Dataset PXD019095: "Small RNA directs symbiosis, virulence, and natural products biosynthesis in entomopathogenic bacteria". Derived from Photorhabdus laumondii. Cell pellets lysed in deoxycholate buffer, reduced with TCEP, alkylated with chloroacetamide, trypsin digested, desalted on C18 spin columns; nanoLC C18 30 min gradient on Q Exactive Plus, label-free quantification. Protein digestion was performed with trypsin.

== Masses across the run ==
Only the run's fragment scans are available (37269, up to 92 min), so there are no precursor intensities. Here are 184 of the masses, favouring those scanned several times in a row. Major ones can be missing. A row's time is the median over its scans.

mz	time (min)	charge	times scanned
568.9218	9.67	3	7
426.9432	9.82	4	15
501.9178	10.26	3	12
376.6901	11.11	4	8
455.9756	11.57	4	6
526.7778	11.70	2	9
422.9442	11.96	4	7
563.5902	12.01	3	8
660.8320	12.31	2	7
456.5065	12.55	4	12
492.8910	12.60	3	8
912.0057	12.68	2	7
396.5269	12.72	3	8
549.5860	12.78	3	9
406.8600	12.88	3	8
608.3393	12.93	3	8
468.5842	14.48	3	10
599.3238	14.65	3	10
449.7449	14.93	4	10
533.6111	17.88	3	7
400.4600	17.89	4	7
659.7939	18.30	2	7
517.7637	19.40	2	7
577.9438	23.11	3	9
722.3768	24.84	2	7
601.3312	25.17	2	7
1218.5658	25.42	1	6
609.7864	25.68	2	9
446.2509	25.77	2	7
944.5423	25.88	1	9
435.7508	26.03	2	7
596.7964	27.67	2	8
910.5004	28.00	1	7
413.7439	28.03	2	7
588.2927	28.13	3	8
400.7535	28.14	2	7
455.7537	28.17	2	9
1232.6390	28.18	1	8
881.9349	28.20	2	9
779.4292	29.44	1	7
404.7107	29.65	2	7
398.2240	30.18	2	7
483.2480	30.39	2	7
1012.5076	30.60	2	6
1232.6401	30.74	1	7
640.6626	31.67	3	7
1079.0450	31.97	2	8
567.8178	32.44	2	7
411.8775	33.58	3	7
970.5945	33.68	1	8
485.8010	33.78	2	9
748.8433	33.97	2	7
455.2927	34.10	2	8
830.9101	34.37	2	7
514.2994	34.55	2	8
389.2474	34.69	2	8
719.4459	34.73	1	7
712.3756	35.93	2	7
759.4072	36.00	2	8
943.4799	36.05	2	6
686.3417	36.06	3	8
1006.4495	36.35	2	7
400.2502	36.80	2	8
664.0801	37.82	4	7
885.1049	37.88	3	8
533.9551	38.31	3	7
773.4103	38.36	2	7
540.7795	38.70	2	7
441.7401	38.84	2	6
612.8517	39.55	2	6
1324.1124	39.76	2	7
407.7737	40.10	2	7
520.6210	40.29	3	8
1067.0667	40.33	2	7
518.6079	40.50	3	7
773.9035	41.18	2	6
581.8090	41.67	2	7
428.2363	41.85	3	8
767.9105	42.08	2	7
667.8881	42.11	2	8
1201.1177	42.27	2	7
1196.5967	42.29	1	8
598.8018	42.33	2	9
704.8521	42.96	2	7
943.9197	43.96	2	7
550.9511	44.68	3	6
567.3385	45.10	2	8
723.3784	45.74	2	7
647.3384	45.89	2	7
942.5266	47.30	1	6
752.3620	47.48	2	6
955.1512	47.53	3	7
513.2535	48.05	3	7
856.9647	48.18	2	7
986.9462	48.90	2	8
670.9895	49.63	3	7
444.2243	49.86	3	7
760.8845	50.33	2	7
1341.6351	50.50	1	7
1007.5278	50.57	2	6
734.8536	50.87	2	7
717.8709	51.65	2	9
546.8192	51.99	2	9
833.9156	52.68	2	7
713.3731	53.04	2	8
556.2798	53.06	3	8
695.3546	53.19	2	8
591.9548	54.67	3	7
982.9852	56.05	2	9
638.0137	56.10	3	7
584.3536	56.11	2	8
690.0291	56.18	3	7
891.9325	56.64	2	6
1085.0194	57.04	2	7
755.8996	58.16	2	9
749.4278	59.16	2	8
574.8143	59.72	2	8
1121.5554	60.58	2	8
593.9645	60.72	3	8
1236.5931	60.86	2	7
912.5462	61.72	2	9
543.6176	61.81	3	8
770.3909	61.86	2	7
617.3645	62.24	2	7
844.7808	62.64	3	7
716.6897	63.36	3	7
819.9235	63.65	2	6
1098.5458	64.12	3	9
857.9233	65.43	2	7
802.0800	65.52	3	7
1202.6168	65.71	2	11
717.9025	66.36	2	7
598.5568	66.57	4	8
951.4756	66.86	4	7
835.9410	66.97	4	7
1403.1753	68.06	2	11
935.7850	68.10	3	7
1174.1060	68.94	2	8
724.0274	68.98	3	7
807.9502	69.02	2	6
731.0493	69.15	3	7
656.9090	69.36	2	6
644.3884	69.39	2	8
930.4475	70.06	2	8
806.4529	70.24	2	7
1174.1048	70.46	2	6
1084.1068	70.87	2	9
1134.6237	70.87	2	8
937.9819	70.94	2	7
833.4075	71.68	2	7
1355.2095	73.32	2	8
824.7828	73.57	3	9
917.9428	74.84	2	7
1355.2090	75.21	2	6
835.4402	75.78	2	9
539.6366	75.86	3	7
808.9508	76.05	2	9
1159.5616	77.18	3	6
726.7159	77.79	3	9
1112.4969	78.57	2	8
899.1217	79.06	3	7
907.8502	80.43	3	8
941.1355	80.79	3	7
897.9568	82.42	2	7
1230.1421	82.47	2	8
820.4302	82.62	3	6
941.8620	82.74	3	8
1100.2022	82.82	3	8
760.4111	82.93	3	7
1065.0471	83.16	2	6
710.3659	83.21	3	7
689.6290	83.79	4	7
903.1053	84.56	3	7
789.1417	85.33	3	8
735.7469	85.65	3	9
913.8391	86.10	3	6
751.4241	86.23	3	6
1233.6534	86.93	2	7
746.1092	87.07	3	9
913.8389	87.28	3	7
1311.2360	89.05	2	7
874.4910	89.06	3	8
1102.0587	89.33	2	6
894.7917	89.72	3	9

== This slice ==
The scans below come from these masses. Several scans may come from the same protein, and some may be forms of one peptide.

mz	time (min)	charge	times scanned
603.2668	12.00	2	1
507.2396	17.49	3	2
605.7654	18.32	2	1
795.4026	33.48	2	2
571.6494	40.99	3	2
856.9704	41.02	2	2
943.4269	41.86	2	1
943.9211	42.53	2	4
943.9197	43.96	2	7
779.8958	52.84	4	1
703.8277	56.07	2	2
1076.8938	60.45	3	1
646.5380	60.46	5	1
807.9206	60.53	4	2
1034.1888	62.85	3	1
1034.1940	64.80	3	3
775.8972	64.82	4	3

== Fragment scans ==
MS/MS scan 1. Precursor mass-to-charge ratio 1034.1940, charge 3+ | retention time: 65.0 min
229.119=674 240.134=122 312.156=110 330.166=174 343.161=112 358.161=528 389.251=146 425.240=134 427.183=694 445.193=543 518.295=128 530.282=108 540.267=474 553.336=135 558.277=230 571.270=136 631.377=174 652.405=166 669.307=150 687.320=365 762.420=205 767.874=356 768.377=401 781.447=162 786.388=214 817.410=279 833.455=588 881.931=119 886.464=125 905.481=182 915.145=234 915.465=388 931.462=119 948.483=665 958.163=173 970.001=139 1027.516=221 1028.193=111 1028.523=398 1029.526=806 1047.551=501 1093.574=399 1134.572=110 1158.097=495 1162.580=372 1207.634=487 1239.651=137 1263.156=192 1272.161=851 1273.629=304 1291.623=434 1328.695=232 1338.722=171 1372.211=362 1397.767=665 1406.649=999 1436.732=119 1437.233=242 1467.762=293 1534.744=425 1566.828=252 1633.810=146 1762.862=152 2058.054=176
Matches:
1) DLESIEVEKPVVEVKDEDVDAMLETLR | very strong
Assignments: 389.251 [y3] | 518.295 [y4] | 631.377 [y5] | 762.420 [y6] | 833.455 [y7] | 948.483 [y8] | 1047.551 [y9] | 1162.580 [y10] | 1291.623 [y11] | 1406.649 [y12] | 1534.744 [y13] | 767.874 [y13^2+] | 1633.810 [y14] | 817.410 [y14^2+] | 1762.862 [y15] | 881.931 [y15^2+] | 931.462 [y16^2+] | 2058.054 [y18] | 1029.526 [y18^2+] | 1093.574 [y19^2+] | 1158.097 [y20^2+] | 1207.634 [y21^2+] | 1272.161 [y22^2+] | 1328.695 [y23^2+] | 1372.211 [y24^2+] | 915.145 [y24^3+] | 1436.732 [y25^2+] | 958.163 [y25^3+] | 229.119 [b2] | 358.161 [b3] | 445.193 [b4] | 558.277 [b5] | 687.320 [b6] | 786.388 [b7] | 1239.651 [b11] | 1338.722 [b12] | 1467.762 [b13] | 1566.828 [b14] | 905.481 [b16^2+] | 970.001 [b17^2+] | 1027.516 [b18^2+] | 1134.572 [b20^2+] | 1263.156 [y22-H2O^2+] | 427.183 [b4-H2O] | 540.267 [b5-H2O] | 669.307 [b6-H2O] | 768.377 [b7-H2O] | 330.166 [a3] | 530.282 [a5] | 1028.193 [p-H2O^3+] | 1028.523 [p-NH3^3+] | 425.240 [int. PVVE] | 652.405 [int. PVVEVK] | 915.465 [y24^3+ M+1] | 1437.233 [y25^2+ M+1]

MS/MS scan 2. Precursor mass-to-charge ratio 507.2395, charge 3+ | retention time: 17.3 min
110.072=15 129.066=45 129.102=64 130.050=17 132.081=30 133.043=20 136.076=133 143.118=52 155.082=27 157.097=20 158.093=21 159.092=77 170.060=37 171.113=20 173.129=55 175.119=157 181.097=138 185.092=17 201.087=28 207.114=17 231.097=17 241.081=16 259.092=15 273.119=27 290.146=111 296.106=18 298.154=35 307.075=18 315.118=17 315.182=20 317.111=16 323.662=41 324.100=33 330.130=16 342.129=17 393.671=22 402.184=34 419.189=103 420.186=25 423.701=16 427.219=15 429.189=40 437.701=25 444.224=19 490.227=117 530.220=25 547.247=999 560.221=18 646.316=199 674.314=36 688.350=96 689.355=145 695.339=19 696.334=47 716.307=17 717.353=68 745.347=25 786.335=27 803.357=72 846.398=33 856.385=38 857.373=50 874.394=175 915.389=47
Matches:
1) WKETEEAVGAEDR | very strong
Assignments: 175.119 [y1] | 290.146 [y2] | 419.189 [y3] | 490.227 [y4] | 547.247 [y5] | 646.316 [y6] | 323.662 [y6^2+] | 717.353 [y7] | 846.398 [y8] | 423.701 [y8^2+] | 315.182 [b2] | 158.093 [b2^2+] | 444.224 [b3] | 674.314 [b5] | 803.357 [b6] | 402.184 [b6^2+] | 874.394 [b7] | 437.701 [b7^2+] | 273.119 [y2-NH3] | 530.220 [y5-NH3] | 298.154 [b2-NH3] | 786.335 [b6-NH3] | 393.671 [b6-NH3^2+] | 856.385 [b7-H2O] | 857.373 [b7-NH3] | 429.189 [b7-NH3^2+] | 129.066 [int. GA] | 129.102 [int. VG-CO] | 143.118 [int. AV-CO] | 157.097 [int. VG] | 171.113 [int. AV] | 201.087 [int. EA] | 231.097 [int. ET] | 241.081 [int. EE-H2O] | 259.092 [int. EE] | 330.130 [int. EEA] | 159.092 [immonium W] | 420.186 [y3 M+1]

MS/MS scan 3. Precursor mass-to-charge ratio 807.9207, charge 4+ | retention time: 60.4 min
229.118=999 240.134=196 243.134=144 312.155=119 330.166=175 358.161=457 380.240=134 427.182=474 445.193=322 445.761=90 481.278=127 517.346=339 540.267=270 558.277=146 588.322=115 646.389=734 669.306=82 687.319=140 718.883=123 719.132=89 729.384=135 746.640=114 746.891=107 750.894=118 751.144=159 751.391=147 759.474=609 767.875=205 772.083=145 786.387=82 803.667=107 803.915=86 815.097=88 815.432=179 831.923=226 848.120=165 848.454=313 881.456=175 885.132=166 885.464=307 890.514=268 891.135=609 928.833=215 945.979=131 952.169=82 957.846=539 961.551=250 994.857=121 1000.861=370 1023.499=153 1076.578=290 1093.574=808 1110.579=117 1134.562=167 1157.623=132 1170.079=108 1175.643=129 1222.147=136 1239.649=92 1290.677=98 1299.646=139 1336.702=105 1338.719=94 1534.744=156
Against scan 1, the neutral mass is about 128.09 Da heavier. Shared peaks include that scan's b3, b4, b5, b6, b7, b11, b12 and b20^2+. Shifted by that mass: that scan's y3 to 517.346 (y4 here), y4 to 646.389 (y5 here), y5 to 759.474 (y6 here), y6 to 890.514 (y7 here), y7 to 961.551 (y8 here).
Matches:
1) DLESIEVEKPVVEVKDEDVDAMLETLRK | very strong
Assignments: 517.346 [y4] | 646.389 [y5] | 759.474 [y6] | 380.240 [y6^2+] | 890.514 [y7] | 445.761 [y7^2+] | 961.551 [y8] | 481.278 [y8^2+] | 1076.578 [y9] | 1175.643 [y10] | 588.322 [y10^2+] | 1290.677 [y11] | 1534.744 [y13] | 767.875 [y13^2+] | 831.923 [y14^2+] | 881.456 [y15^2+] | 945.979 [y16^2+] | 1093.574 [y19^2+] | 729.384 [y19^3+] | 1157.623 [y20^2+] | 772.083 [y20^3+] | 1222.147 [y21^2+] | 815.097 [y21^3+] | 848.120 [y22^3+] | 891.135 [y23^3+] | 928.833 [y24^3+] | 957.846 [y25^3+] | 1000.861 [y26^3+] | 750.894 [y26^4+] | 229.118 [b2] | 358.161 [b3] | 445.193 [b4] | 558.277 [b5] | 687.319 [b6] | 786.387 [b7] | 1239.649 [b11] | 1338.719 [b12] | 1134.562 [b20^2+] | 1170.079 [b21^2+] | 427.182 [b4-H2O] | 540.267 [b5-H2O] | 669.306 [b6-H2O] | 330.166 [a3] | 803.667 [p-NH3^4+] | 243.134 [int. LE] | 751.144 [y26^4+ M+1] | 751.391 [y26^4+ M+2] | 803.915 [p-NH3^4+ M+1] | 815.432 [y21^3+ M+1] | 848.454 [y22^3+ M+1]

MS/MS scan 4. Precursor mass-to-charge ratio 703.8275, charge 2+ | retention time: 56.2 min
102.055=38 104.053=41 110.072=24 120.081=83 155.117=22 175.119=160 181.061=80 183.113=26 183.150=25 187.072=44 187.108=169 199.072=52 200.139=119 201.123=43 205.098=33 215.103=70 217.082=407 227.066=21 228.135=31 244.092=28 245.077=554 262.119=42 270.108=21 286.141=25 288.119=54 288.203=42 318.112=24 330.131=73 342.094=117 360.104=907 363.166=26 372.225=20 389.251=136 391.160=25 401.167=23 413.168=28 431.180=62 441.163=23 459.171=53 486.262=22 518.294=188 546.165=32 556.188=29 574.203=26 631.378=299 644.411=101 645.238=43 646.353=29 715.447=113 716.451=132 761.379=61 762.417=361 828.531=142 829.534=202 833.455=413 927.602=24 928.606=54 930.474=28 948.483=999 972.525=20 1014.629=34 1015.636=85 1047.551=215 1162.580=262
Against scan 1, the neutral mass is about 1693.92 Da lighter. Shared peaks include that scan's y3, y4, y5, y6, y7, y8, y9 and y10.
Matches:
1) DEDVDAMLETLR | very strong
Assignments: 175.119 [y1] | 288.203 [y2] | 389.251 [y3] | 518.294 [y4] | 631.378 [y5] | 762.417 [y6] | 833.455 [y7] | 948.483 [y8] | 1047.551 [y9] | 1162.580 [y10] | 245.077 [b2] | 360.104 [b3] | 459.171 [b4] | 574.203 [b5] | 645.238 [b6] | 372.225 [y3-NH3] | 930.474 [y8-H2O] | 227.066 [b2-H2O] | 342.094 [b3-H2O] | 441.163 [b4-H2O] | 556.188 [b5-H2O] | 217.082 [a2] | 431.180 [a4] | 187.072 [int. DA] | 187.108 [int. DV-CO] | 215.103 [int. DV] | 286.141 [int. VDA] | 318.112 [int. DAM] | 330.131 [int. DVD] | 401.167 [int. DVDA] | 102.055 [immonium E] | 104.053 [immonium M]
Probable second peptide in the scan: FGGESVLAGSIIVR [z=2] - 205.098 [b2] | 262.119 [b3] | 391.160 [b4] | 644.411 [y6] | 715.447 [y7] | 761.379 [b8] | 828.531 [y8] | 927.602 [y9] | 1014.629 [y10]

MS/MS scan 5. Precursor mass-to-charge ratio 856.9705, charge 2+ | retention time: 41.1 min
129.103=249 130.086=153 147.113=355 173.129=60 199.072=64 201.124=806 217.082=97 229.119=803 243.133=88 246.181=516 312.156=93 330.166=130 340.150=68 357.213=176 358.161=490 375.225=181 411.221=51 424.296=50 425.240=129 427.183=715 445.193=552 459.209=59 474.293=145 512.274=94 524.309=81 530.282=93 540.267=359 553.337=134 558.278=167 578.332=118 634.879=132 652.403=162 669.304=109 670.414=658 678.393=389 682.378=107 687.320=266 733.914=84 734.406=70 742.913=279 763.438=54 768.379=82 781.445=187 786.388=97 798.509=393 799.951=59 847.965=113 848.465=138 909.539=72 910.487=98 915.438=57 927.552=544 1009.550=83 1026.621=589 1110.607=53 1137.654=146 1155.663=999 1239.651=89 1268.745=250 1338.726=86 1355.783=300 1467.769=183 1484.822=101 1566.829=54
Compared with scan 1, the neutral mass is about 1387.63 Da lighter. The peaks in common include scan 1's b4, b5, b6, b7, b11, b12, b13 and b14. Shifted by that mass, divided by the ion's charge: scan 1's y13 to 147.113 (y1 here), y14 to 246.181 (y2 here), y15 to 375.225 (y3 here), y18 to 670.414 (y6 here), y22^2+ to 578.332 (y10^2+ here).
Matches:
1) DLESIEVEKPVVEVK | very strong
Assignments: 147.113 [y1] | 246.181 [y2] | 375.225 [y3] | 474.293 [y4] | 670.414 [y6] | 798.509 [y7] | 927.552 [y8] | 1026.621 [y9] | 1155.663 [y10] | 578.332 [y10^2+] | 1268.745 [y11] | 634.879 [y11^2+] | 1355.783 [y12] | 678.393 [y12^2+] | 1484.822 [y13] | 742.913 [y13^2+] | 229.119 [b2] | 358.161 [b3] | 445.193 [b4] | 558.278 [b5] | 687.320 [b6] | 786.388 [b7] | 915.438 [b8] | 1239.651 [b11] | 1338.726 [b12] | 1467.769 [b13] | 1566.829 [b14] | 129.103 [y1-H2O] | 130.086 [y1-NH3] | 357.213 [y3-H2O] | 652.403 [y6-H2O] | 909.539 [y8-H2O] | 1137.654 [y10-H2O] | 733.914 [y13-H2O^2+] | 340.150 [b3-H2O] | 427.183 [b4-H2O] | 540.267 [b5-H2O] | 669.304 [b6-H2O] | 768.379 [b7-H2O] | 201.124 [a2] | 330.166 [a3] | 530.282 [a5] | 847.965 [p-H2O^2+] | 848.465 [p-NH3^2+] | 199.072 [int. ES-H2O] | 217.082 [int. ES] | 243.133 [int. LE] | 424.296 [int. KPVV] | 425.240 [int. PVVE] | 459.209 [int. ESIE] | 524.309 [int. PVVEV] | 734.406 [y13-H2O^2+ M+1]

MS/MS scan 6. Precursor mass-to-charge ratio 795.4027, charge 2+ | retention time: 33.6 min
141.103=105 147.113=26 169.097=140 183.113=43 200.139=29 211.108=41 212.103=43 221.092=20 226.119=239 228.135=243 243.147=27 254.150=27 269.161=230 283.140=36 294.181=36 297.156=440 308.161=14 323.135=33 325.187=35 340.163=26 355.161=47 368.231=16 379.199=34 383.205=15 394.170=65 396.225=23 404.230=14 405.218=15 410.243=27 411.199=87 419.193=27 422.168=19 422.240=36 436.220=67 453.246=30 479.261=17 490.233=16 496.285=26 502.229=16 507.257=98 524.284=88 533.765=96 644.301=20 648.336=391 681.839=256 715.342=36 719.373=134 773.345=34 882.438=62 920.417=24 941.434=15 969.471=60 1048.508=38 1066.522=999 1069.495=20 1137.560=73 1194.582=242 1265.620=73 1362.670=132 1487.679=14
Matches:
1) INPAGAPSYAPEQFK | very strong
Assignments: 147.113 [y1] | 294.181 [y2] | 422.240 [y3] | 648.336 [y5] | 719.373 [y6] | 882.438 [y7] | 969.471 [y8] | 1066.522 [y9] | 533.765 [y9^2+] | 1137.560 [y10] | 1194.582 [y11] | 1265.620 [y12] | 1362.670 [y13] | 681.839 [y13^2+] | 228.135 [b2] | 325.187 [b3] | 396.225 [b4] | 453.246 [b5] | 524.284 [b6] | 404.230 [y3-H2O] | 405.218 [y3-NH3] | 1048.508 [y9-H2O] | 211.108 [b2-NH3] | 308.161 [b3-NH3] | 379.199 [b4-NH3] | 436.220 [b5-NH3] | 507.257 [b6-NH3] | 200.139 [a2] | 368.231 [a4] | 496.285 [a6] | 141.103 [int. PA-CO] | 169.097 [int. PA] | 212.103 [int. NP] | 226.119 [int. PAG] | 283.140 [int. NPA] | 297.156 [int. PAGA] | 340.163 [int. NPAG] | 355.161 [int. PEQ] | 419.193 [int. APSY] | 502.229 [int. PEQF]

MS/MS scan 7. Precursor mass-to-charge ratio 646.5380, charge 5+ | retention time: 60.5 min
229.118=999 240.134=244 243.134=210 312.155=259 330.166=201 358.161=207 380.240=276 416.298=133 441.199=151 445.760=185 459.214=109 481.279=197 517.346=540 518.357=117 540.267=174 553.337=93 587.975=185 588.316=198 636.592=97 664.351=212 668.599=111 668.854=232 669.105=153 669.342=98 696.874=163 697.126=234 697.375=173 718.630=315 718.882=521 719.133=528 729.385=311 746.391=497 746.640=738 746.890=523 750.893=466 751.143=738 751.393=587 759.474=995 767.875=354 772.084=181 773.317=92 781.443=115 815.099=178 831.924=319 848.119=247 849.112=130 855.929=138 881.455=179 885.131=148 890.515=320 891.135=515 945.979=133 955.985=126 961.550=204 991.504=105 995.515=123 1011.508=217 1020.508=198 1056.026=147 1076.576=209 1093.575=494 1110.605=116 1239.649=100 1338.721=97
The same neutral mass as scan 3, at another charge and at about the same time. The peaks in common include scan 3's y15^2+, y16^2+, y19^2+, y19^3+, y20^3+, y21^3+, y22^3+ and y23^3+.
Matches:
1) DLESIEVEKPVVEVKDEDVDAMLETLRK | very strong
Assignments: 416.298 [y3] | 517.346 [y4] | 759.474 [y6] | 380.240 [y6^2+] | 890.515 [y7] | 445.760 [y7^2+] | 961.550 [y8] | 481.279 [y8^2+] | 1076.576 [y9] | 767.875 [y13^2+] | 831.924 [y14^2+] | 881.455 [y15^2+] | 587.975 [y15^3+] | 945.979 [y16^2+] | 995.515 [y17^2+] | 1093.575 [y19^2+] | 729.385 [y19^3+] | 772.084 [y20^3+] | 815.099 [y21^3+] | 848.119 [y22^3+] | 891.135 [y23^3+] | 229.118 [b2] | 358.161 [b3] | 1239.649 [b11] | 1338.721 [b12] | 540.267 [b5-H2O] | 330.166 [a3] | 243.134 [int. LE] | 459.214 [int. ESIE] | 518.357 [y4 M+1] | 588.316 [y15^3+ M+1]

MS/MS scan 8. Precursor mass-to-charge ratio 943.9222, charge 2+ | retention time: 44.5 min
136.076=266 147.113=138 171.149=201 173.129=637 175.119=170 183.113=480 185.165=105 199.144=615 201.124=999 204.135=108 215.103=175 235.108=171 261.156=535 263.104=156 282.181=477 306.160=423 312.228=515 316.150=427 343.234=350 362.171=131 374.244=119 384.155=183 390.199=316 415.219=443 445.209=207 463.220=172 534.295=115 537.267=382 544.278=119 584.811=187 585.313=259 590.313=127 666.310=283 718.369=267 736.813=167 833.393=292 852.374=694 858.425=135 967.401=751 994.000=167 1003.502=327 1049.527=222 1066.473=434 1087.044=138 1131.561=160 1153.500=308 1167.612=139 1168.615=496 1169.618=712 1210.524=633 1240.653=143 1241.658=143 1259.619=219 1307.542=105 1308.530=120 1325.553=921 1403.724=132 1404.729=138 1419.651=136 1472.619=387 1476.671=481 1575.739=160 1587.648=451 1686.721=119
Matches:
1) VTVDFN[+0.9840]GSVDGEEFEGGK | very strong
Assignments: 147.113 [y1] | 204.135 [y2] | 261.156 [y3] | 390.199 [y4] | 537.267 [y5] | 666.310 [y6] | 852.374 [y8] | 967.401 [y9] | 1066.473 [y10] | 1153.500 [y11] | 1210.524 [y12] | 1325.553 [y13] | 1472.619 [y14] | 736.813 [y14^2+] | 1587.648 [y15] | 1686.721 [y16] | 201.124 [b2] | 415.219 [b4] | 1307.542 [y13-H2O] | 1308.530 [y13-NH3] | 183.113 [b2-H2O] | 282.181 [b3-H2O] | 544.278 [b5-H2O] | 173.129 [a2] | 215.103 [int. VD] | 235.108 [int. DF-CO] | 263.104 [int. DF] | 316.150 [int. TVD] | 362.171 [int. VDF] | 463.220 [int. TVDF]

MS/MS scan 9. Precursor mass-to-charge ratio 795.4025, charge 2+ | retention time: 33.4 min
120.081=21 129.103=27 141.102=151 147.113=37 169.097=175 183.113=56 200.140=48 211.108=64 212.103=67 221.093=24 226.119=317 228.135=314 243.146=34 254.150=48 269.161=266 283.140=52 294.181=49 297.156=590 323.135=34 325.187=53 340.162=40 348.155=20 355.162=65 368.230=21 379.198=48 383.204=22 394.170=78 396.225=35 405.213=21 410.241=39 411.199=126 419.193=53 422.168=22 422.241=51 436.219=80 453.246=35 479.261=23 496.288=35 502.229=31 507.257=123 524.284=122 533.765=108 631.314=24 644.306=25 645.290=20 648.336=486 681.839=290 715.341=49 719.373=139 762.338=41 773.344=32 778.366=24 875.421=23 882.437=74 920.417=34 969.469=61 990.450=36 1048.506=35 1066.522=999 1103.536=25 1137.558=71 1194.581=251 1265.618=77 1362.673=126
Same precursor as scan 6 and at about the same time. Recurring here: scan 6's y8, y9, y9^2+, y10, y11, y12, y13 and y13^2+.
Matches:
1) INPAGAPSYAPEQFK | very strong
Assignments: 147.113 [y1] | 294.181 [y2] | 422.241 [y3] | 648.336 [y5] | 719.373 [y6] | 882.437 [y7] | 969.469 [y8] | 1066.522 [y9] | 533.765 [y9^2+] | 1137.558 [y10] | 1194.581 [y11] | 1265.618 [y12] | 1362.673 [y13] | 681.839 [y13^2+] | 228.135 [b2] | 325.187 [b3] | 396.225 [b4] | 453.246 [b5] | 524.284 [b6] | 129.103 [y1-H2O] | 405.213 [y3-NH3] | 631.314 [y5-NH3] | 1048.506 [y9-H2O] | 211.108 [b2-NH3] | 379.198 [b4-NH3] | 436.219 [b5-NH3] | 507.257 [b6-NH3] | 200.140 [a2] | 368.230 [a4] | 496.288 [a6] | 141.102 [int. PA-CO] | 169.097 [int. PA] | 212.103 [int. NP] | 226.119 [int. PAG] | 283.140 [int. NPA] | 297.156 [int. PAGA] | 340.162 [int. NPAG] | 348.155 [int. PSY] | 355.162 [int. PEQ] | 419.193 [int. APSY] | 502.229 [int. PEQF] | 645.290 [int. PSYAPE] | 120.081 [immonium F]

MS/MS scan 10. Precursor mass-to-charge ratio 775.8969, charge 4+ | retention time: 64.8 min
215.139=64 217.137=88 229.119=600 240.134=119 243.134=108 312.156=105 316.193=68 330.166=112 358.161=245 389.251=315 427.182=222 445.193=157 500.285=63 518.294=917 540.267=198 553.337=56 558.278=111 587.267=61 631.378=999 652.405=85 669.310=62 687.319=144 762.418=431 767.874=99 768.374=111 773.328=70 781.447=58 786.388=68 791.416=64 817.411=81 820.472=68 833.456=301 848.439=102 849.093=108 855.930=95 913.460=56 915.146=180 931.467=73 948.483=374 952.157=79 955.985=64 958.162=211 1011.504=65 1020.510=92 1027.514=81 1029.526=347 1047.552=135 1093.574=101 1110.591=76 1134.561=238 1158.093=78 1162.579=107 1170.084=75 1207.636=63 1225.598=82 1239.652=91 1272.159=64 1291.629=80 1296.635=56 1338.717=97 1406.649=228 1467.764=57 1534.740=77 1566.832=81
Same neutral mass as scan 1, in a different charge state and at about the same time. The peaks in common include that scan's y16^2+, y18^2+, y19^2+, y20^2+, y21^2+, y22^2+, y24^3+ and y25^3+.
Matches:
1) DLESIEVEKPVVEVKDEDVDAMLETLR | very strong
Assignments: 389.251 [y3] | 518.294 [y4] | 631.378 [y5] | 316.193 [y5^2+] | 762.418 [y6] | 833.456 [y7] | 948.483 [y8] | 1047.552 [y9] | 1162.579 [y10] | 1291.629 [y11] | 1406.649 [y12] | 1534.740 [y13] | 767.874 [y13^2+] | 817.411 [y14^2+] | 931.467 [y16^2+] | 1029.526 [y18^2+] | 1093.574 [y19^2+] | 1158.093 [y20^2+] | 1207.636 [y21^2+] | 1272.159 [y22^2+] | 848.439 [y22^3+] | 915.146 [y24^3+] | 958.162 [y25^3+] | 229.119 [b2] | 358.161 [b3] | 445.193 [b4] | 558.278 [b5] | 687.319 [b6] | 786.388 [b7] | 1239.652 [b11] | 1338.717 [b12] | 1467.764 [b13] | 1566.832 [b14] | 1027.514 [b18^2+] | 1134.561 [b20^2+] | 1170.084 [b21^2+] | 500.285 [y4-H2O] | 427.182 [b4-H2O] | 540.267 [b5-H2O] | 669.310 [b6-H2O] | 768.374 [b7-H2O] | 330.166 [a3] | 215.139 [int. TL] | 243.134 [int. LE] | 652.405 [int. PVVEVK]

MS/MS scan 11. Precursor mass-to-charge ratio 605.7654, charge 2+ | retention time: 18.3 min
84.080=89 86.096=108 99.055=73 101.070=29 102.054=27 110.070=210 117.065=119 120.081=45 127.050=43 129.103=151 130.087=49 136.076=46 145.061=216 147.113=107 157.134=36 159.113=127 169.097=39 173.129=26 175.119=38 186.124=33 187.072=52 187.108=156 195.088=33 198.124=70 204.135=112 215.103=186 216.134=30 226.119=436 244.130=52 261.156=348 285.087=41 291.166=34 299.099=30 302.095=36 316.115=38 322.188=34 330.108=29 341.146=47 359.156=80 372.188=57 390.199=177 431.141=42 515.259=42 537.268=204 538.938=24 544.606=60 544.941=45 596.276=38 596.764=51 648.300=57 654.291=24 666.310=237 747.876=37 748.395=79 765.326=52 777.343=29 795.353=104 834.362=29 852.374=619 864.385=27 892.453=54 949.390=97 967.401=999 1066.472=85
Relative to scan 8, this peptide measures about 676.31 Da lighter. Recurring here: that scan's y2, y3, y4, y5, y6, y8, y9 and y10.
Matches:
1) GSVDGEEFEGGK | very strong
Assignments: 147.113 [y1] | 204.135 [y2] | 261.156 [y3] | 390.199 [y4] | 537.268 [y5] | 666.310 [y6] | 795.353 [y7] | 852.374 [y8] | 967.401 [y9] | 1066.472 [y10] | 145.061 [b2] | 244.130 [b3] | 359.156 [b4] | 129.103 [y1-H2O] | 130.087 [y1-NH3] | 186.124 [y2-H2O] | 187.108 [y2-NH3] | 372.188 [y4-H2O] | 648.300 [y6-H2O] | 777.343 [y7-H2O] | 834.362 [y8-H2O] | 949.390 [y9-H2O] | 127.050 [b2-H2O] | 226.119 [b3-H2O] | 341.146 [b4-H2O] | 117.065 [a2] | 216.134 [a3] | 596.764 [p-H2O^2+] | 187.072 [int. GE] | 215.103 [int. VD] | 302.095 [int. DGE] | 316.115 [int. GEE] | 431.141 [int. DGEE] | 84.080 [immonium K-NH3] | 102.054 [immonium E] | 120.081 [immonium F]

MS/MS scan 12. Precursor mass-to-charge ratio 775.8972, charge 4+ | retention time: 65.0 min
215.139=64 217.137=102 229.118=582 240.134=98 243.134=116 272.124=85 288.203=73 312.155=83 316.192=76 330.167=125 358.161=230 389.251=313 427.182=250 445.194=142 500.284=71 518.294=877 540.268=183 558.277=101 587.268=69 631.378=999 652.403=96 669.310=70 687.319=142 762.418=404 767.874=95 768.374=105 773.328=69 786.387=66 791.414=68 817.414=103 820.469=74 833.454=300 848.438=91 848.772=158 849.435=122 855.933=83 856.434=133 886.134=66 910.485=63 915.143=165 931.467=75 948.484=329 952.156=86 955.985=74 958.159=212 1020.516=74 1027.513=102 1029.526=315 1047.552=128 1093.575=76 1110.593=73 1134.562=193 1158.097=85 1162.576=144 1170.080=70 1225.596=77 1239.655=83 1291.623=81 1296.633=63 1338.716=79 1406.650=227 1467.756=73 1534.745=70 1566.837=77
The same neutral mass as scan 1, at another charge and at about the same time. Recurring here: that scan's y13^2+, y14^2+, y16^2+, y18^2+, y19^2+, y20^2+, y24^3+ and y25^3+.
Matches:
1) DLESIEVEKPVVEVKDEDVDAMLETLR | very strong
Assignments: 288.203 [y2] | 389.251 [y3] | 518.294 [y4] | 631.378 [y5] | 316.192 [y5^2+] | 762.418 [y6] | 833.454 [y7] | 948.484 [y8] | 1047.552 [y9] | 1162.576 [y10] | 1291.623 [y11] | 1406.650 [y12] | 1534.745 [y13] | 767.874 [y13^2+] | 817.414 [y14^2+] | 931.467 [y16^2+] | 1029.526 [y18^2+] | 1093.575 [y19^2+] | 1158.097 [y20^2+] | 848.438 [y22^3+] | 886.134 [y23^3+] | 915.143 [y24^3+] | 958.159 [y25^3+] | 229.118 [b2] | 358.161 [b3] | 445.194 [b4] | 558.277 [b5] | 687.319 [b6] | 786.387 [b7] | 1239.655 [b11] | 1338.716 [b12] | 1467.756 [b13] | 1566.837 [b14] | 1027.513 [b18^2+] | 1134.562 [b20^2+] | 1170.080 [b21^2+] | 500.284 [y4-H2O] | 1020.516 [y18-H2O^2+] | 427.182 [b4-H2O] | 540.268 [b5-H2O] | 669.310 [b6-H2O] | 768.374 [b7-H2O] | 330.167 [a3] | 215.139 [int. TL] | 243.134 [int. LE] | 652.403 [int. PVVEVK] | 848.772 [y22^3+ M+1]

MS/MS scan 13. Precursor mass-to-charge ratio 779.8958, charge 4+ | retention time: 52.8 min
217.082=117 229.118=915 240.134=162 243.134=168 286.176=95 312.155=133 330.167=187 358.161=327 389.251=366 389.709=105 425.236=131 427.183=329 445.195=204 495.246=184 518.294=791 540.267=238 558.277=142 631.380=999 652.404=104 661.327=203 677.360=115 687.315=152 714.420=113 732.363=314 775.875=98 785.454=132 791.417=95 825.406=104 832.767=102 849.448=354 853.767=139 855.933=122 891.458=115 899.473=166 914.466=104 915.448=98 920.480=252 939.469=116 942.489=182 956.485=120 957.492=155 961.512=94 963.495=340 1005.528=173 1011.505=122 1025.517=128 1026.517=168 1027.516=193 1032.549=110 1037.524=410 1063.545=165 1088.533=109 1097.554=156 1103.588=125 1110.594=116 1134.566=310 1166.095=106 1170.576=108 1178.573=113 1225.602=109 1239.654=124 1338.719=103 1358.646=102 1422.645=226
Relative to scan 1, the neutral mass is about 15.99 Da heavier. The peaks in common include that scan's b6, b11, b12, b18^2+, b20^2+, y3, y4 and y5. Shifted by that mass, divided by the ion's charge: scan 1's y7 to 849.448, y9 to 1063.545, y10 to 1178.573, y12 to 1422.645, y13^2+ to 775.875.
Matches:
1) DLESIEVEKPVVEVKDEDVDAM[+15.9949]LETLR | very strong
Assignments: 389.251 [y3] | 518.294 [y4] | 631.380 [y5] | 389.709 [y6^2+] | 849.448 [y7] | 425.236 [y7^2+] | 1063.545 [y9] | 1178.573 [y10] | 1422.645 [y12] | 775.875 [y13^2+] | 825.406 [y14^2+] | 939.469 [y16^2+] | 1037.524 [y18^2+] | 1166.095 [y20^2+] | 853.767 [y22^3+] | 891.458 [y23^3+] | 920.480 [y24^3+] | 963.495 [y25^3+] | 229.118 [b2] | 358.161 [b3] | 445.195 [b4] | 558.277 [b5] | 687.315 [b6] | 1239.654 [b11] | 1338.719 [b12] | 1027.516 [b18^2+] | 1134.566 [b20^2+] | 714.420 [y6-CH4SO] | 785.454 [y7-CH4SO] | 1358.646 [y12-CH4SO] | 1005.528 [y18-CH4SO^2+] | 427.183 [b4-H2O] | 540.267 [b5-H2O] | 1025.517 [b9-H2O] | 330.167 [a3] | 217.082 [int. ES] | 243.134 [int. LE] | 652.404 [int. PVVEVK]

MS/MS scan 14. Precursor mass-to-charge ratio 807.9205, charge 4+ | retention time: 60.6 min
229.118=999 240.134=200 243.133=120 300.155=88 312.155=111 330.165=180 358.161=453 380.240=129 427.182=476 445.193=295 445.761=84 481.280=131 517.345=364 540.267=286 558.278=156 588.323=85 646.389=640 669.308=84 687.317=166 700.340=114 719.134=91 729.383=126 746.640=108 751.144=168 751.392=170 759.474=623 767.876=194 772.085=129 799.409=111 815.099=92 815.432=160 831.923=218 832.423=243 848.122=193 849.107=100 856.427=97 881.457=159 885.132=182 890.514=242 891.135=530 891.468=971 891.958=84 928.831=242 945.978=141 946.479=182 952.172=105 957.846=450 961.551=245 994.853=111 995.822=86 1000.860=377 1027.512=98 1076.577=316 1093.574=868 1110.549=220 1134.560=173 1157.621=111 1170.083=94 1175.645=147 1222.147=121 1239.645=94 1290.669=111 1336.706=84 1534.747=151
The same neutral mass as scan 7, in a different charge state and at about the same time. Shared peaks include that scan's y15^2+, y16^2+, y19^2+, y19^3+, y20^3+, y21^3+, y22^3+ and y23^3+.
Matches:
1) DLESIEVEKPVVEVKDEDVDAMLETLRK | very strong
Assignments: 517.345 [y4] | 646.389 [y5] | 759.474 [y6] | 380.240 [y6^2+] | 890.514 [y7] | 445.761 [y7^2+] | 961.551 [y8] | 481.280 [y8^2+] | 1076.577 [y9] | 1175.645 [y10] | 588.323 [y10^2+] | 1290.669 [y11] | 1534.747 [y13] | 767.876 [y13^2+] | 831.923 [y14^2+] | 881.457 [y15^2+] | 945.978 [y16^2+] | 1093.574 [y19^2+] | 729.383 [y19^3+] | 1157.621 [y20^2+] | 772.085 [y20^3+] | 1222.147 [y21^2+] | 815.099 [y21^3+] | 848.122 [y22^3+] | 891.135 [y23^3+] | 928.831 [y24^3+] | 957.846 [y25^3+] | 1000.860 [y26^3+] | 229.118 [b2] | 358.161 [b3] | 445.193 [b4] | 558.278 [b5] | 687.317 [b6] | 1239.645 [b11] | 1027.512 [b18^2+] | 1134.560 [b20^2+] | 1170.083 [b21^2+] | 427.182 [b4-H2O] | 540.267 [b5-H2O] | 669.308 [b6-H2O] | 330.165 [a3] | 243.133 [int. LE] | 815.432 [y21^3+ M+1] | 832.423 [y14^2+ M+1] | 891.468 [y23^3+ M+1] | 946.479 [y16^2+ M+1]

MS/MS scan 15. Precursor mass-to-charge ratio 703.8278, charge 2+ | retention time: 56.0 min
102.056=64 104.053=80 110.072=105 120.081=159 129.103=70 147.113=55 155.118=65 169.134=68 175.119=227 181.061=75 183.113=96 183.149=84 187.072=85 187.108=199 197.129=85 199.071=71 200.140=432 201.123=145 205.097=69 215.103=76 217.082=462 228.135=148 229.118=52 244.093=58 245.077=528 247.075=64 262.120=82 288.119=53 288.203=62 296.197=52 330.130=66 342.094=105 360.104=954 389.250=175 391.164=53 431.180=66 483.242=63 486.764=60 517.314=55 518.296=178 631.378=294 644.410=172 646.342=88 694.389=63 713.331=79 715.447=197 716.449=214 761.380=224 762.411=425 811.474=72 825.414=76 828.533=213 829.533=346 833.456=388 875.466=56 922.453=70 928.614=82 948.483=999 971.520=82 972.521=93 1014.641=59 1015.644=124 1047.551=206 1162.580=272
Same precursor as scan 4 and at about the same time. Recurring here: scan 4's y2, y3, y4, y5, y7, y8, y9 and y10.
Matches:
1) DEDVDAMLETLR | very strong
Assignments: 175.119 [y1] | 288.203 [y2] | 389.250 [y3] | 518.296 [y4] | 631.378 [y5] | 833.456 [y7] | 948.483 [y8] | 1047.551 [y9] | 1162.580 [y10] | 245.077 [b2] | 360.104 [b3] | 342.094 [b3-H2O] | 217.082 [a2] | 187.072 [int. DA] | 187.108 [int. DV-CO] | 215.103 [int. DV] | 330.130 [int. DVD] | 102.056 [immonium E] | 104.053 [immonium M]
Probable second peptide in the scan: FGGESVLAGSIIVR [z=2] - 205.097 [b2] | 262.120 [b3] | 391.164 [b4] | 644.410 [y6] | 715.447 [y7] | 761.380 [b8] | 828.533 [y8] | 1014.641 [y10]

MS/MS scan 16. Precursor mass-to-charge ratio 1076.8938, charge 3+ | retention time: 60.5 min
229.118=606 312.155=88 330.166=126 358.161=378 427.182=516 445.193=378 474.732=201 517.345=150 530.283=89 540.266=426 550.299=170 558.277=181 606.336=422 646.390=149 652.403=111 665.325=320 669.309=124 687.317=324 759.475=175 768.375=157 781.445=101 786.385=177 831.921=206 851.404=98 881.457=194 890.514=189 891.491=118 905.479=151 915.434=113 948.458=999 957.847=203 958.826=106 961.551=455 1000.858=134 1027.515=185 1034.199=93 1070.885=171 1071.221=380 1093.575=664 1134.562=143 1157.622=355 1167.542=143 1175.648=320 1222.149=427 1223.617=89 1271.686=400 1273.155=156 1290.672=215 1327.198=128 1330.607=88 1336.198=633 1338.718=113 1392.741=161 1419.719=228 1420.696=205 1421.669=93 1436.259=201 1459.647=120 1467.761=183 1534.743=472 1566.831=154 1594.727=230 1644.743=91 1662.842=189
The same neutral mass as scan 3, in a different charge state and at about the same time. Recurring here: that scan's y13, y14^2+, y15^2+, y19^2+, y20^2+, y21^2+, y25^3+ and y26^3+.
Matches:
1) DLESIEVEKPVVEVKDEDVDAMLETLRK | very strong
Assignments: 517.345 [y4] | 646.390 [y5] | 759.475 [y6] | 890.514 [y7] | 961.551 [y8] | 1175.648 [y10] | 1290.672 [y11] | 1419.719 [y12] | 1534.743 [y13] | 1662.842 [y14] | 831.921 [y14^2+] | 881.457 [y15^2+] | 1093.575 [y19^2+] | 1157.622 [y20^2+] | 1222.149 [y21^2+] | 1271.686 [y22^2+] | 1336.198 [y23^2+] | 1392.741 [y24^2+] | 1436.259 [y25^2+] | 957.847 [y25^3+] | 1000.858 [y26^3+] | 229.118 [b2] | 358.161 [b3] | 445.193 [b4] | 558.277 [b5] | 687.317 [b6] | 786.385 [b7] | 915.434 [b8] | 1338.718 [b12] | 1467.761 [b13] | 1566.831 [b14] | 905.479 [b16^2+] | 1027.515 [b18^2+] | 1134.562 [b20^2+] | 530.283 [y9-NH3^2+] | 1327.198 [y23-H2O^2+] | 427.182 [b4-H2O] | 540.266 [b5-H2O] | 669.309 [b6-H2O] | 768.375 [b7-H2O] | 330.166 [a3] | 1070.885 [p-H2O^3+] | 1071.221 [p-NH3^3+] | 652.403 [int. PVVEVK]

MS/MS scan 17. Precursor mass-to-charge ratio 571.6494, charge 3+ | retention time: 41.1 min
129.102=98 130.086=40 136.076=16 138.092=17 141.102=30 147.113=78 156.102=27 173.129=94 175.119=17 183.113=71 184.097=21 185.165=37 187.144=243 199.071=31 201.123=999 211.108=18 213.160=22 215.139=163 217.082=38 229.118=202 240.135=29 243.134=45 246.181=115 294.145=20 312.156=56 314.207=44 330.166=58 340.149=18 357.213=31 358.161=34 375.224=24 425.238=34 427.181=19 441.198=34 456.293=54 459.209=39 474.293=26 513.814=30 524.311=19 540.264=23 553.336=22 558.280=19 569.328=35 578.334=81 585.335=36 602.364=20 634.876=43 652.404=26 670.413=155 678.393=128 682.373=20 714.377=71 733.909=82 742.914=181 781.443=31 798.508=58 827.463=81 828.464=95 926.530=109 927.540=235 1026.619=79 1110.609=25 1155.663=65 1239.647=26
Same neutral mass as scan 5, in a different charge state and at about the same time. Recurring here: scan 5's y6, y7, y9, y10, y10^2+, y11^2+, y12^2+ and y13^2+.
Matches:
1) DLESIEVEKPVVEVK | very strong
Assignments: 147.113 [y1] | 246.181 [y2] | 375.224 [y3] | 474.293 [y4] | 670.413 [y6] | 798.508 [y7] | 1026.619 [y9] | 513.814 [y9^2+] | 1155.663 [y10] | 578.334 [y10^2+] | 634.876 [y11^2+] | 678.393 [y12^2+] | 742.914 [y13^2+] | 229.118 [b2] | 358.161 [b3] | 558.280 [b5] | 1239.647 [b11] | 129.102 [y1-H2O] | 130.086 [y1-NH3] | 357.213 [y3-H2O] | 652.404 [y6-H2O] | 569.328 [y10-H2O^2+] | 733.909 [y13-H2O^2+] | 211.108 [b2-H2O] | 340.149 [b3-H2O] | 427.181 [b4-H2O] | 540.264 [b5-H2O] | 201.123 [a2] | 330.166 [a3] | 199.071 [int. ES-H2O] | 217.082 [int. ES] | 243.134 [int. LE] | 425.238 [int. PVVE] | 459.209 [int. ESIE] | 524.311 [int. PVVEV]
Probable second peptide in the scan: TIVLEEPLAR [z=2] - 175.119 [y1] | 215.139 [b2] | 314.207 [b3] | 456.293 [y4] | 585.335 [y5] | 714.377 [y6] | 827.463 [y7] | 926.530 [y8]

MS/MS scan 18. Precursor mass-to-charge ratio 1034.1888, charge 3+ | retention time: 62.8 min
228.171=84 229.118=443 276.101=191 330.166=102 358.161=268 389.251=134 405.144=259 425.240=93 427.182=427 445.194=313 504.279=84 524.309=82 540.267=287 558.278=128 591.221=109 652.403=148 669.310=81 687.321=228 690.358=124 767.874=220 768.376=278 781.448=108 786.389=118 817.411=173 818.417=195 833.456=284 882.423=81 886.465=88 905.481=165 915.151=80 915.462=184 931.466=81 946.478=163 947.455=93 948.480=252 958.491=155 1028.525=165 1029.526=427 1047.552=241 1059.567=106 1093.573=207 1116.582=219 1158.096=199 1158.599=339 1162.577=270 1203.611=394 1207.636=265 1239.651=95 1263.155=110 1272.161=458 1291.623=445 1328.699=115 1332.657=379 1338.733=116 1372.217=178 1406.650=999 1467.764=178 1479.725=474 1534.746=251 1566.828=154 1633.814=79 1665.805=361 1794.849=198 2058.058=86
Same neutral mass as scan 10, in a different charge state, but 2 min earlier. Recurring here: scan 10's y14^2+, y16^2+, y18^2+, y19^2+, y20^2+, y21^2+, y22^2+ and y24^3+.
Matches:
1) DLESIEVEKPVVEVKDEDVDAMLETLR | very strong
Assignments: 389.251 [y3] | 833.456 [y7] | 948.480 [y8] | 1047.552 [y9] | 1162.577 [y10] | 1291.623 [y11] | 1406.650 [y12] | 1534.746 [y13] | 767.874 [y13^2+] | 1633.814 [y14] | 817.411 [y14^2+] | 931.466 [y16^2+] | 2058.058 [y18] | 1029.526 [y18^2+] | 1093.573 [y19^2+] | 1158.096 [y20^2+] | 1207.636 [y21^2+] | 1272.161 [y22^2+] | 1328.699 [y23^2+] | 1372.217 [y24^2+] | 915.151 [y24^3+] | 229.118 [b2] | 358.161 [b3] | 445.194 [b4] | 558.278 [b5] | 687.321 [b6] | 786.389 [b7] | 1239.651 [b11] | 1467.764 [b13] | 1566.828 [b14] | 905.481 [b16^2+] | 1263.155 [y22-H2O^2+] | 427.182 [b4-H2O] | 540.267 [b5-H2O] | 669.310 [b6-H2O] | 768.376 [b7-H2O] | 330.166 [a3] | 1028.525 [p-NH3^3+] | 228.171 [int. VK] | 425.240 [int. PVVE] | 524.309 [int. PVVEV] | 652.403 [int. PVVEVK] | 1158.599 [y20^2+ M+1]

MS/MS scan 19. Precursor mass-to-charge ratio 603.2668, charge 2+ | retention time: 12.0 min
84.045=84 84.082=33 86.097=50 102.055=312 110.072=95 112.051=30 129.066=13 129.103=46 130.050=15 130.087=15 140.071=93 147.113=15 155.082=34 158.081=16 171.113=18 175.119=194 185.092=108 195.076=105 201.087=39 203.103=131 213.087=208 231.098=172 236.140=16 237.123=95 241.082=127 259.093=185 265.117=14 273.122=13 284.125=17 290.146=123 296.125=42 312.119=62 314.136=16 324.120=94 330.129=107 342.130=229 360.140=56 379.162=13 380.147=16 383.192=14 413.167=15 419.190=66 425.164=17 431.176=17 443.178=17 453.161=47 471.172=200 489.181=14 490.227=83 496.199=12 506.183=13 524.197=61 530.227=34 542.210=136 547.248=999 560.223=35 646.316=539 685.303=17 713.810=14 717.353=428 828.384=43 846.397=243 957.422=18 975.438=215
Compared with scan 2, the neutral mass is about 314.18 Da lighter. Shared peaks include scan 2's y1, y2, y3, y4, y5, y6, y7 and y8. Moved by the same mass: scan 2's b5 to 360.140 (b3 here), b6 to 489.181 (b4 here), b7 to 560.223 (b5 here).
Matches:
1) ETEEAVGAEDR | very strong
Assignments: 175.119 [y1] | 290.146 [y2] | 419.190 [y3] | 490.227 [y4] | 547.248 [y5] | 646.316 [y6] | 717.353 [y7] | 846.397 [y8] | 975.438 [y9] | 231.098 [b2] | 360.140 [b3] | 489.181 [b4] | 560.223 [b5] | 273.122 [y2-NH3] | 530.227 [y5-NH3] | 828.384 [y8-H2O] | 957.422 [y9-H2O] | 213.087 [b2-H2O] | 342.130 [b3-H2O] | 471.172 [b4-H2O] | 542.210 [b5-H2O] | 102.055 [a1] | 203.103 [a2] | 129.066 [int. GA] | 171.113 [int. AV] | 201.087 [int. EA] | 241.082 [int. EE-H2O] | 259.093 [int. EE] | 312.119 [int. EEA-H2O] | 330.129 [int. EEA] | 431.176 [int. TEEA] | 84.045 [immonium E-H2O]

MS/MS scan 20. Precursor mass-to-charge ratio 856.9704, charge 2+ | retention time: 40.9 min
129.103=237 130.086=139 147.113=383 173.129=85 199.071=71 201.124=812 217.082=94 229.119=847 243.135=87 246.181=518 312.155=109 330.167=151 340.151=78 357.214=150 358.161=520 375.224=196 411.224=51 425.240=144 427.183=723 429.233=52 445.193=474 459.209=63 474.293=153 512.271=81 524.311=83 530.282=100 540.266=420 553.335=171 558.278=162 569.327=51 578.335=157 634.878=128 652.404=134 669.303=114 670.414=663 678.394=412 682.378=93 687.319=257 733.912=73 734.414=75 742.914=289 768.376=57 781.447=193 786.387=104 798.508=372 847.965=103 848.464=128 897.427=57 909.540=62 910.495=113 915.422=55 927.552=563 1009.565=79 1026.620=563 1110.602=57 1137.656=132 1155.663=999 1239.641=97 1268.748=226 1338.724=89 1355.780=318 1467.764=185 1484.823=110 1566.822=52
Same neutral mass as scan 17, at another charge and at about the same time. Recurring here: that scan's y6, y7, y9, y10, y10^2+, y11^2+, y12^2+ and y13^2+.
Matches:
1) DLESIEVEKPVVEVK | very strong
Assignments: 147.113 [y1] | 246.181 [y2] | 375.224 [y3] | 474.293 [y4] | 670.414 [y6] | 798.508 [y7] | 927.552 [y8] | 1026.620 [y9] | 1155.663 [y10] | 578.335 [y10^2+] | 1268.748 [y11] | 634.878 [y11^2+] | 1355.780 [y12] | 678.394 [y12^2+] | 1484.823 [y13] | 742.914 [y13^2+] | 229.119 [b2] | 358.161 [b3] | 445.193 [b4] | 558.278 [b5] | 687.319 [b6] | 786.387 [b7] | 1239.641 [b11] | 1338.724 [b12] | 1467.764 [b13] | 1566.822 [b14] | 129.103 [y1-H2O] | 130.086 [y1-NH3] | 357.214 [y3-H2O] | 652.404 [y6-H2O] | 909.540 [y8-H2O] | 1137.656 [y10-H2O] | 569.327 [y10-H2O^2+] | 733.912 [y13-H2O^2+] | 340.151 [b3-H2O] | 427.183 [b4-H2O] | 540.266 [b5-H2O] | 669.303 [b6-H2O] | 768.376 [b7-H2O] | 897.427 [b8-H2O] | 201.124 [a2] | 330.167 [a3] | 530.282 [a5] | 847.965 [p-H2O^2+] | 848.464 [p-NH3^2+] | 199.071 [int. ES-H2O] | 217.082 [int. ES] | 243.135 [int. LE] | 425.240 [int. PVVE] | 429.233 [int. SIEV] | 459.209 [int. ESIE] | 524.311 [int. PVVEV] | 734.414 [y13-H2O^2+ M+1]

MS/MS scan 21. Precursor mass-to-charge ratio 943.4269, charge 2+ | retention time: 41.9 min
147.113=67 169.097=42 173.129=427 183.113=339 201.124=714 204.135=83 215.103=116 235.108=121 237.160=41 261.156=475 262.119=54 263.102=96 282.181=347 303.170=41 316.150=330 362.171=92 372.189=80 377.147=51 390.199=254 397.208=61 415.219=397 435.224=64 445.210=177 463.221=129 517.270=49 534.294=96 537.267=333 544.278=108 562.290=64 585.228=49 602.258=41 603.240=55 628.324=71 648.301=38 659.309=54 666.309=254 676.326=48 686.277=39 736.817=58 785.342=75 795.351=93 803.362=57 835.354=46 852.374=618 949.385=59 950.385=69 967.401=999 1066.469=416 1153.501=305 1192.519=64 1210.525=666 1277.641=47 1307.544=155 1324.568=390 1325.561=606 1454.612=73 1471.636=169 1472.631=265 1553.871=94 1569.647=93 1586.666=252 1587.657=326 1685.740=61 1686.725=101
Against scan 8, the neutral mass is about 0.99 Da lighter. Shared peaks include scan 8's y4, y5, y6, y8, y9, y10, y11 and y12. Moved by the same mass: scan 8's y13 to 1324.568, y14 to 1471.636, y15 to 1586.666, y16 to 1685.740.
Matches:
1) VTVDFNGSVDGEEFEGGK | very strong
Assignments: 147.113 [y1] | 204.135 [y2] | 261.156 [y3] | 390.199 [y4] | 537.267 [y5] | 666.309 [y6] | 795.351 [y7] | 852.374 [y8] | 967.401 [y9] | 1066.469 [y10] | 1153.501 [y11] | 1210.525 [y12] | 1324.568 [y13] | 1471.636 [y14] | 1586.666 [y15] | 1685.740 [y16] | 201.124 [b2] | 415.219 [b4] | 562.290 [b5] | 676.326 [b6] | 372.189 [y4-H2O] | 648.301 [y6-H2O] | 835.354 [y8-NH3] | 949.385 [y9-H2O] | 1192.519 [y12-H2O] | 1307.544 [y13-NH3] | 1454.612 [y14-NH3] | 1569.647 [y15-NH3] | 183.113 [b2-H2O] | 282.181 [b3-H2O] | 397.208 [b4-H2O] | 544.278 [b5-H2O] | 659.309 [b6-NH3] | 803.362 [b8-NH3] | 173.129 [a2] | 534.294 [a5] | 215.103 [int. VD] | 235.108 [int. DF-CO] | 262.119 [int. FN] | 263.102 [int. DF] | 316.150 [int. TVD] | 362.171 [int. VDF] | 377.147 [int. DFN] | 463.221 [int. TVDF] | 950.385 [y9-H2O M+1] | 1325.561 [y13 M+1] | 1472.631 [y14 M+1] | 1587.657 [y15 M+1] | 1686.725 [y16 M+1]

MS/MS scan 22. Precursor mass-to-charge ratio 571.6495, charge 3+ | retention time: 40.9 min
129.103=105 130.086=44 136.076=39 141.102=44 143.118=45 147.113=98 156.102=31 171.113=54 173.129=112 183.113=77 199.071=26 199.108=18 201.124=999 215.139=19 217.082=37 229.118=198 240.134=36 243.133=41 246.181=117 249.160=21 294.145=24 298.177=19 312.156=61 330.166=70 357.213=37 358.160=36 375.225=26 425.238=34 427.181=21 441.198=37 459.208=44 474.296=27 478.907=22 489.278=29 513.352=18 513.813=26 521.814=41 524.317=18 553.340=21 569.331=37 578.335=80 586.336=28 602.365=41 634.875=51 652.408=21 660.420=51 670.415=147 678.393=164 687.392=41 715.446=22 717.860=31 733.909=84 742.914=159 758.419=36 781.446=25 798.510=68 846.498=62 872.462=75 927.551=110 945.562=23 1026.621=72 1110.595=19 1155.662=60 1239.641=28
The same neutral mass as scan 5, in a different charge state and at about the same time. Shared peaks include that scan's y7, y8, y9, y10, y10^2+, y11^2+, y12^2+ and y13^2+.
Matches:
1) DLESIEVEKPVVEVK | very strong
Assignments: 147.113 [y1] | 246.181 [y2] | 375.225 [y3] | 474.296 [y4] | 670.415 [y6] | 798.510 [y7] | 927.551 [y8] | 1026.621 [y9] | 513.813 [y9^2+] | 1155.662 [y10] | 578.335 [y10^2+] | 634.875 [y11^2+] | 678.393 [y12^2+] | 742.914 [y13^2+] | 229.118 [b2] | 358.160 [b3] | 1239.641 [b11] | 129.103 [y1-H2O] | 130.086 [y1-NH3] | 357.213 [y3-H2O] | 652.408 [y6-H2O] | 569.331 [y10-H2O^2+] | 733.909 [y13-H2O^2+] | 427.181 [b4-H2O] | 201.124 [a2] | 330.166 [a3] | 199.071 [int. ES-H2O] | 215.139 [int. LE-CO] | 217.082 [int. ES] | 243.133 [int. LE] | 425.238 [int. PVVE] | 459.208 [int. ESIE]
Probable second peptide in the scan: TPVWFIKPR [z=2] - 199.108 [b2] | 298.177 [b3] | 513.352 [y4] | 660.420 [y5] | 846.498 [y6] | 945.562 [y7]

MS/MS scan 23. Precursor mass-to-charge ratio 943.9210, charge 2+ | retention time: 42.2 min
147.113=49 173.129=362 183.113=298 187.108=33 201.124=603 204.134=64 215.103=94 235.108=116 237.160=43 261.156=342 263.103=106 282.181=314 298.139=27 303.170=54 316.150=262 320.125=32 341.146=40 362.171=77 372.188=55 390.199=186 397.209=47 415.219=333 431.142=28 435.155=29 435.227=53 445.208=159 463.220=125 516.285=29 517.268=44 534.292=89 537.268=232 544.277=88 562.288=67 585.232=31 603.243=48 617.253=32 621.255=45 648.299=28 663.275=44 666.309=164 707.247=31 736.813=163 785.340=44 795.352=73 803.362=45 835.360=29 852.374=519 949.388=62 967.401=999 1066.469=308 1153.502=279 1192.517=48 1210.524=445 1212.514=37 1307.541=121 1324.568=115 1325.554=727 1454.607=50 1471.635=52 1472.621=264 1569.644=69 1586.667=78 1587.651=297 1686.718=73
Same precursor as scan 8, but 2 min earlier. Shared peaks include that scan's y10, y11, y12, y13, y14, y14^2+, y15 and y16.
Matches:
1) VTVDFN[+0.9840]GSVDGEEFEGGK | very strong
Assignments: 147.113 [y1] | 204.134 [y2] | 261.156 [y3] | 390.199 [y4] | 537.268 [y5] | 666.309 [y6] | 795.352 [y7] | 852.374 [y8] | 967.401 [y9] | 1066.469 [y10] | 1153.502 [y11] | 1210.524 [y12] | 1325.554 [y13] | 663.275 [y13^2+] | 1472.621 [y14] | 736.813 [y14^2+] | 1587.651 [y15] | 1686.718 [y16] | 201.124 [b2] | 415.219 [b4] | 562.288 [b5] | 187.108 [y2-NH3] | 372.188 [y4-H2O] | 648.299 [y6-H2O] | 949.388 [y9-H2O] | 1192.517 [y12-H2O] | 1307.541 [y13-H2O] | 1454.607 [y14-H2O] | 1569.644 [y15-H2O] | 183.113 [b2-H2O] | 282.181 [b3-H2O] | 397.209 [b4-H2O] | 544.277 [b5-H2O] | 803.362 [b8-H2O] | 173.129 [a2] | 534.292 [a5] | 215.103 [int. VD] | 235.108 [int. DF-CO] | 263.103 [int. DF] | 298.139 [int. TVD-H2O] | 316.150 [int. TVD] | 320.125 [int. FN[+0.9840]G] | 362.171 [int. VDF] | 431.142 [int. DGEE] | 435.155 [int. DFN[+0.9840]G] | 463.220 [int. TVDF]

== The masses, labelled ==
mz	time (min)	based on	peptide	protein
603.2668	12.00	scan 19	ETEEAVGAEDR	tig
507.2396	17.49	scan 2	WKETEEAVGAEDR	tig
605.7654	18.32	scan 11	GSVDGEEFEGGK	tig
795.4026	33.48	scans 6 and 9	INPAGAPSYAPEQFK	tig
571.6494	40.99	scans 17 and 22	DLESIEVEKPVVEVK	tig
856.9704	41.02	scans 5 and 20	DLESIEVEKPVVEVK	tig
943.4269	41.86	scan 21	VTVDFNGSVDGEEFEGGK	tig
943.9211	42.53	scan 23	VTVDFN[+0.9840]GSVDGEEFEGGK	tig
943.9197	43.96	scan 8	VTVDFN[+0.9840]GSVDGEEFEGGK	tig
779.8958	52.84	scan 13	DLESIEVEKPVVEVKDEDVDAM[+15.9949]LETLR	tig
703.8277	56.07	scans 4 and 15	DEDVDAMLETLR	tig
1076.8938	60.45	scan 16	DLESIEVEKPVVEVKDEDVDAMLETLRK	tig
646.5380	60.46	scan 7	DLESIEVEKPVVEVKDEDVDAMLETLRK	tig
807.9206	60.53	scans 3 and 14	DLESIEVEKPVVEVKDEDVDAMLETLRK	tig
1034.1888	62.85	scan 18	DLESIEVEKPVVEVKDEDVDAMLETLR	tig
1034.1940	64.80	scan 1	DLESIEVEKPVVEVKDEDVDAMLETLR	tig
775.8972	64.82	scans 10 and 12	DLESIEVEKPVVEVKDEDVDAMLETLR	tig

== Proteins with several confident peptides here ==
- Scans 1, 2, 3, 4, 5, 6, 7, 8, 9, 10, 11, 12, 13, 14, 15, 16, 17, 18, 19, 20, 21, 22 and 23: 9 peptides of Trigger factor (tig, Q7N0L2). These scans cover residues 84-98, 119-146 and 151-181 of its 434 residues.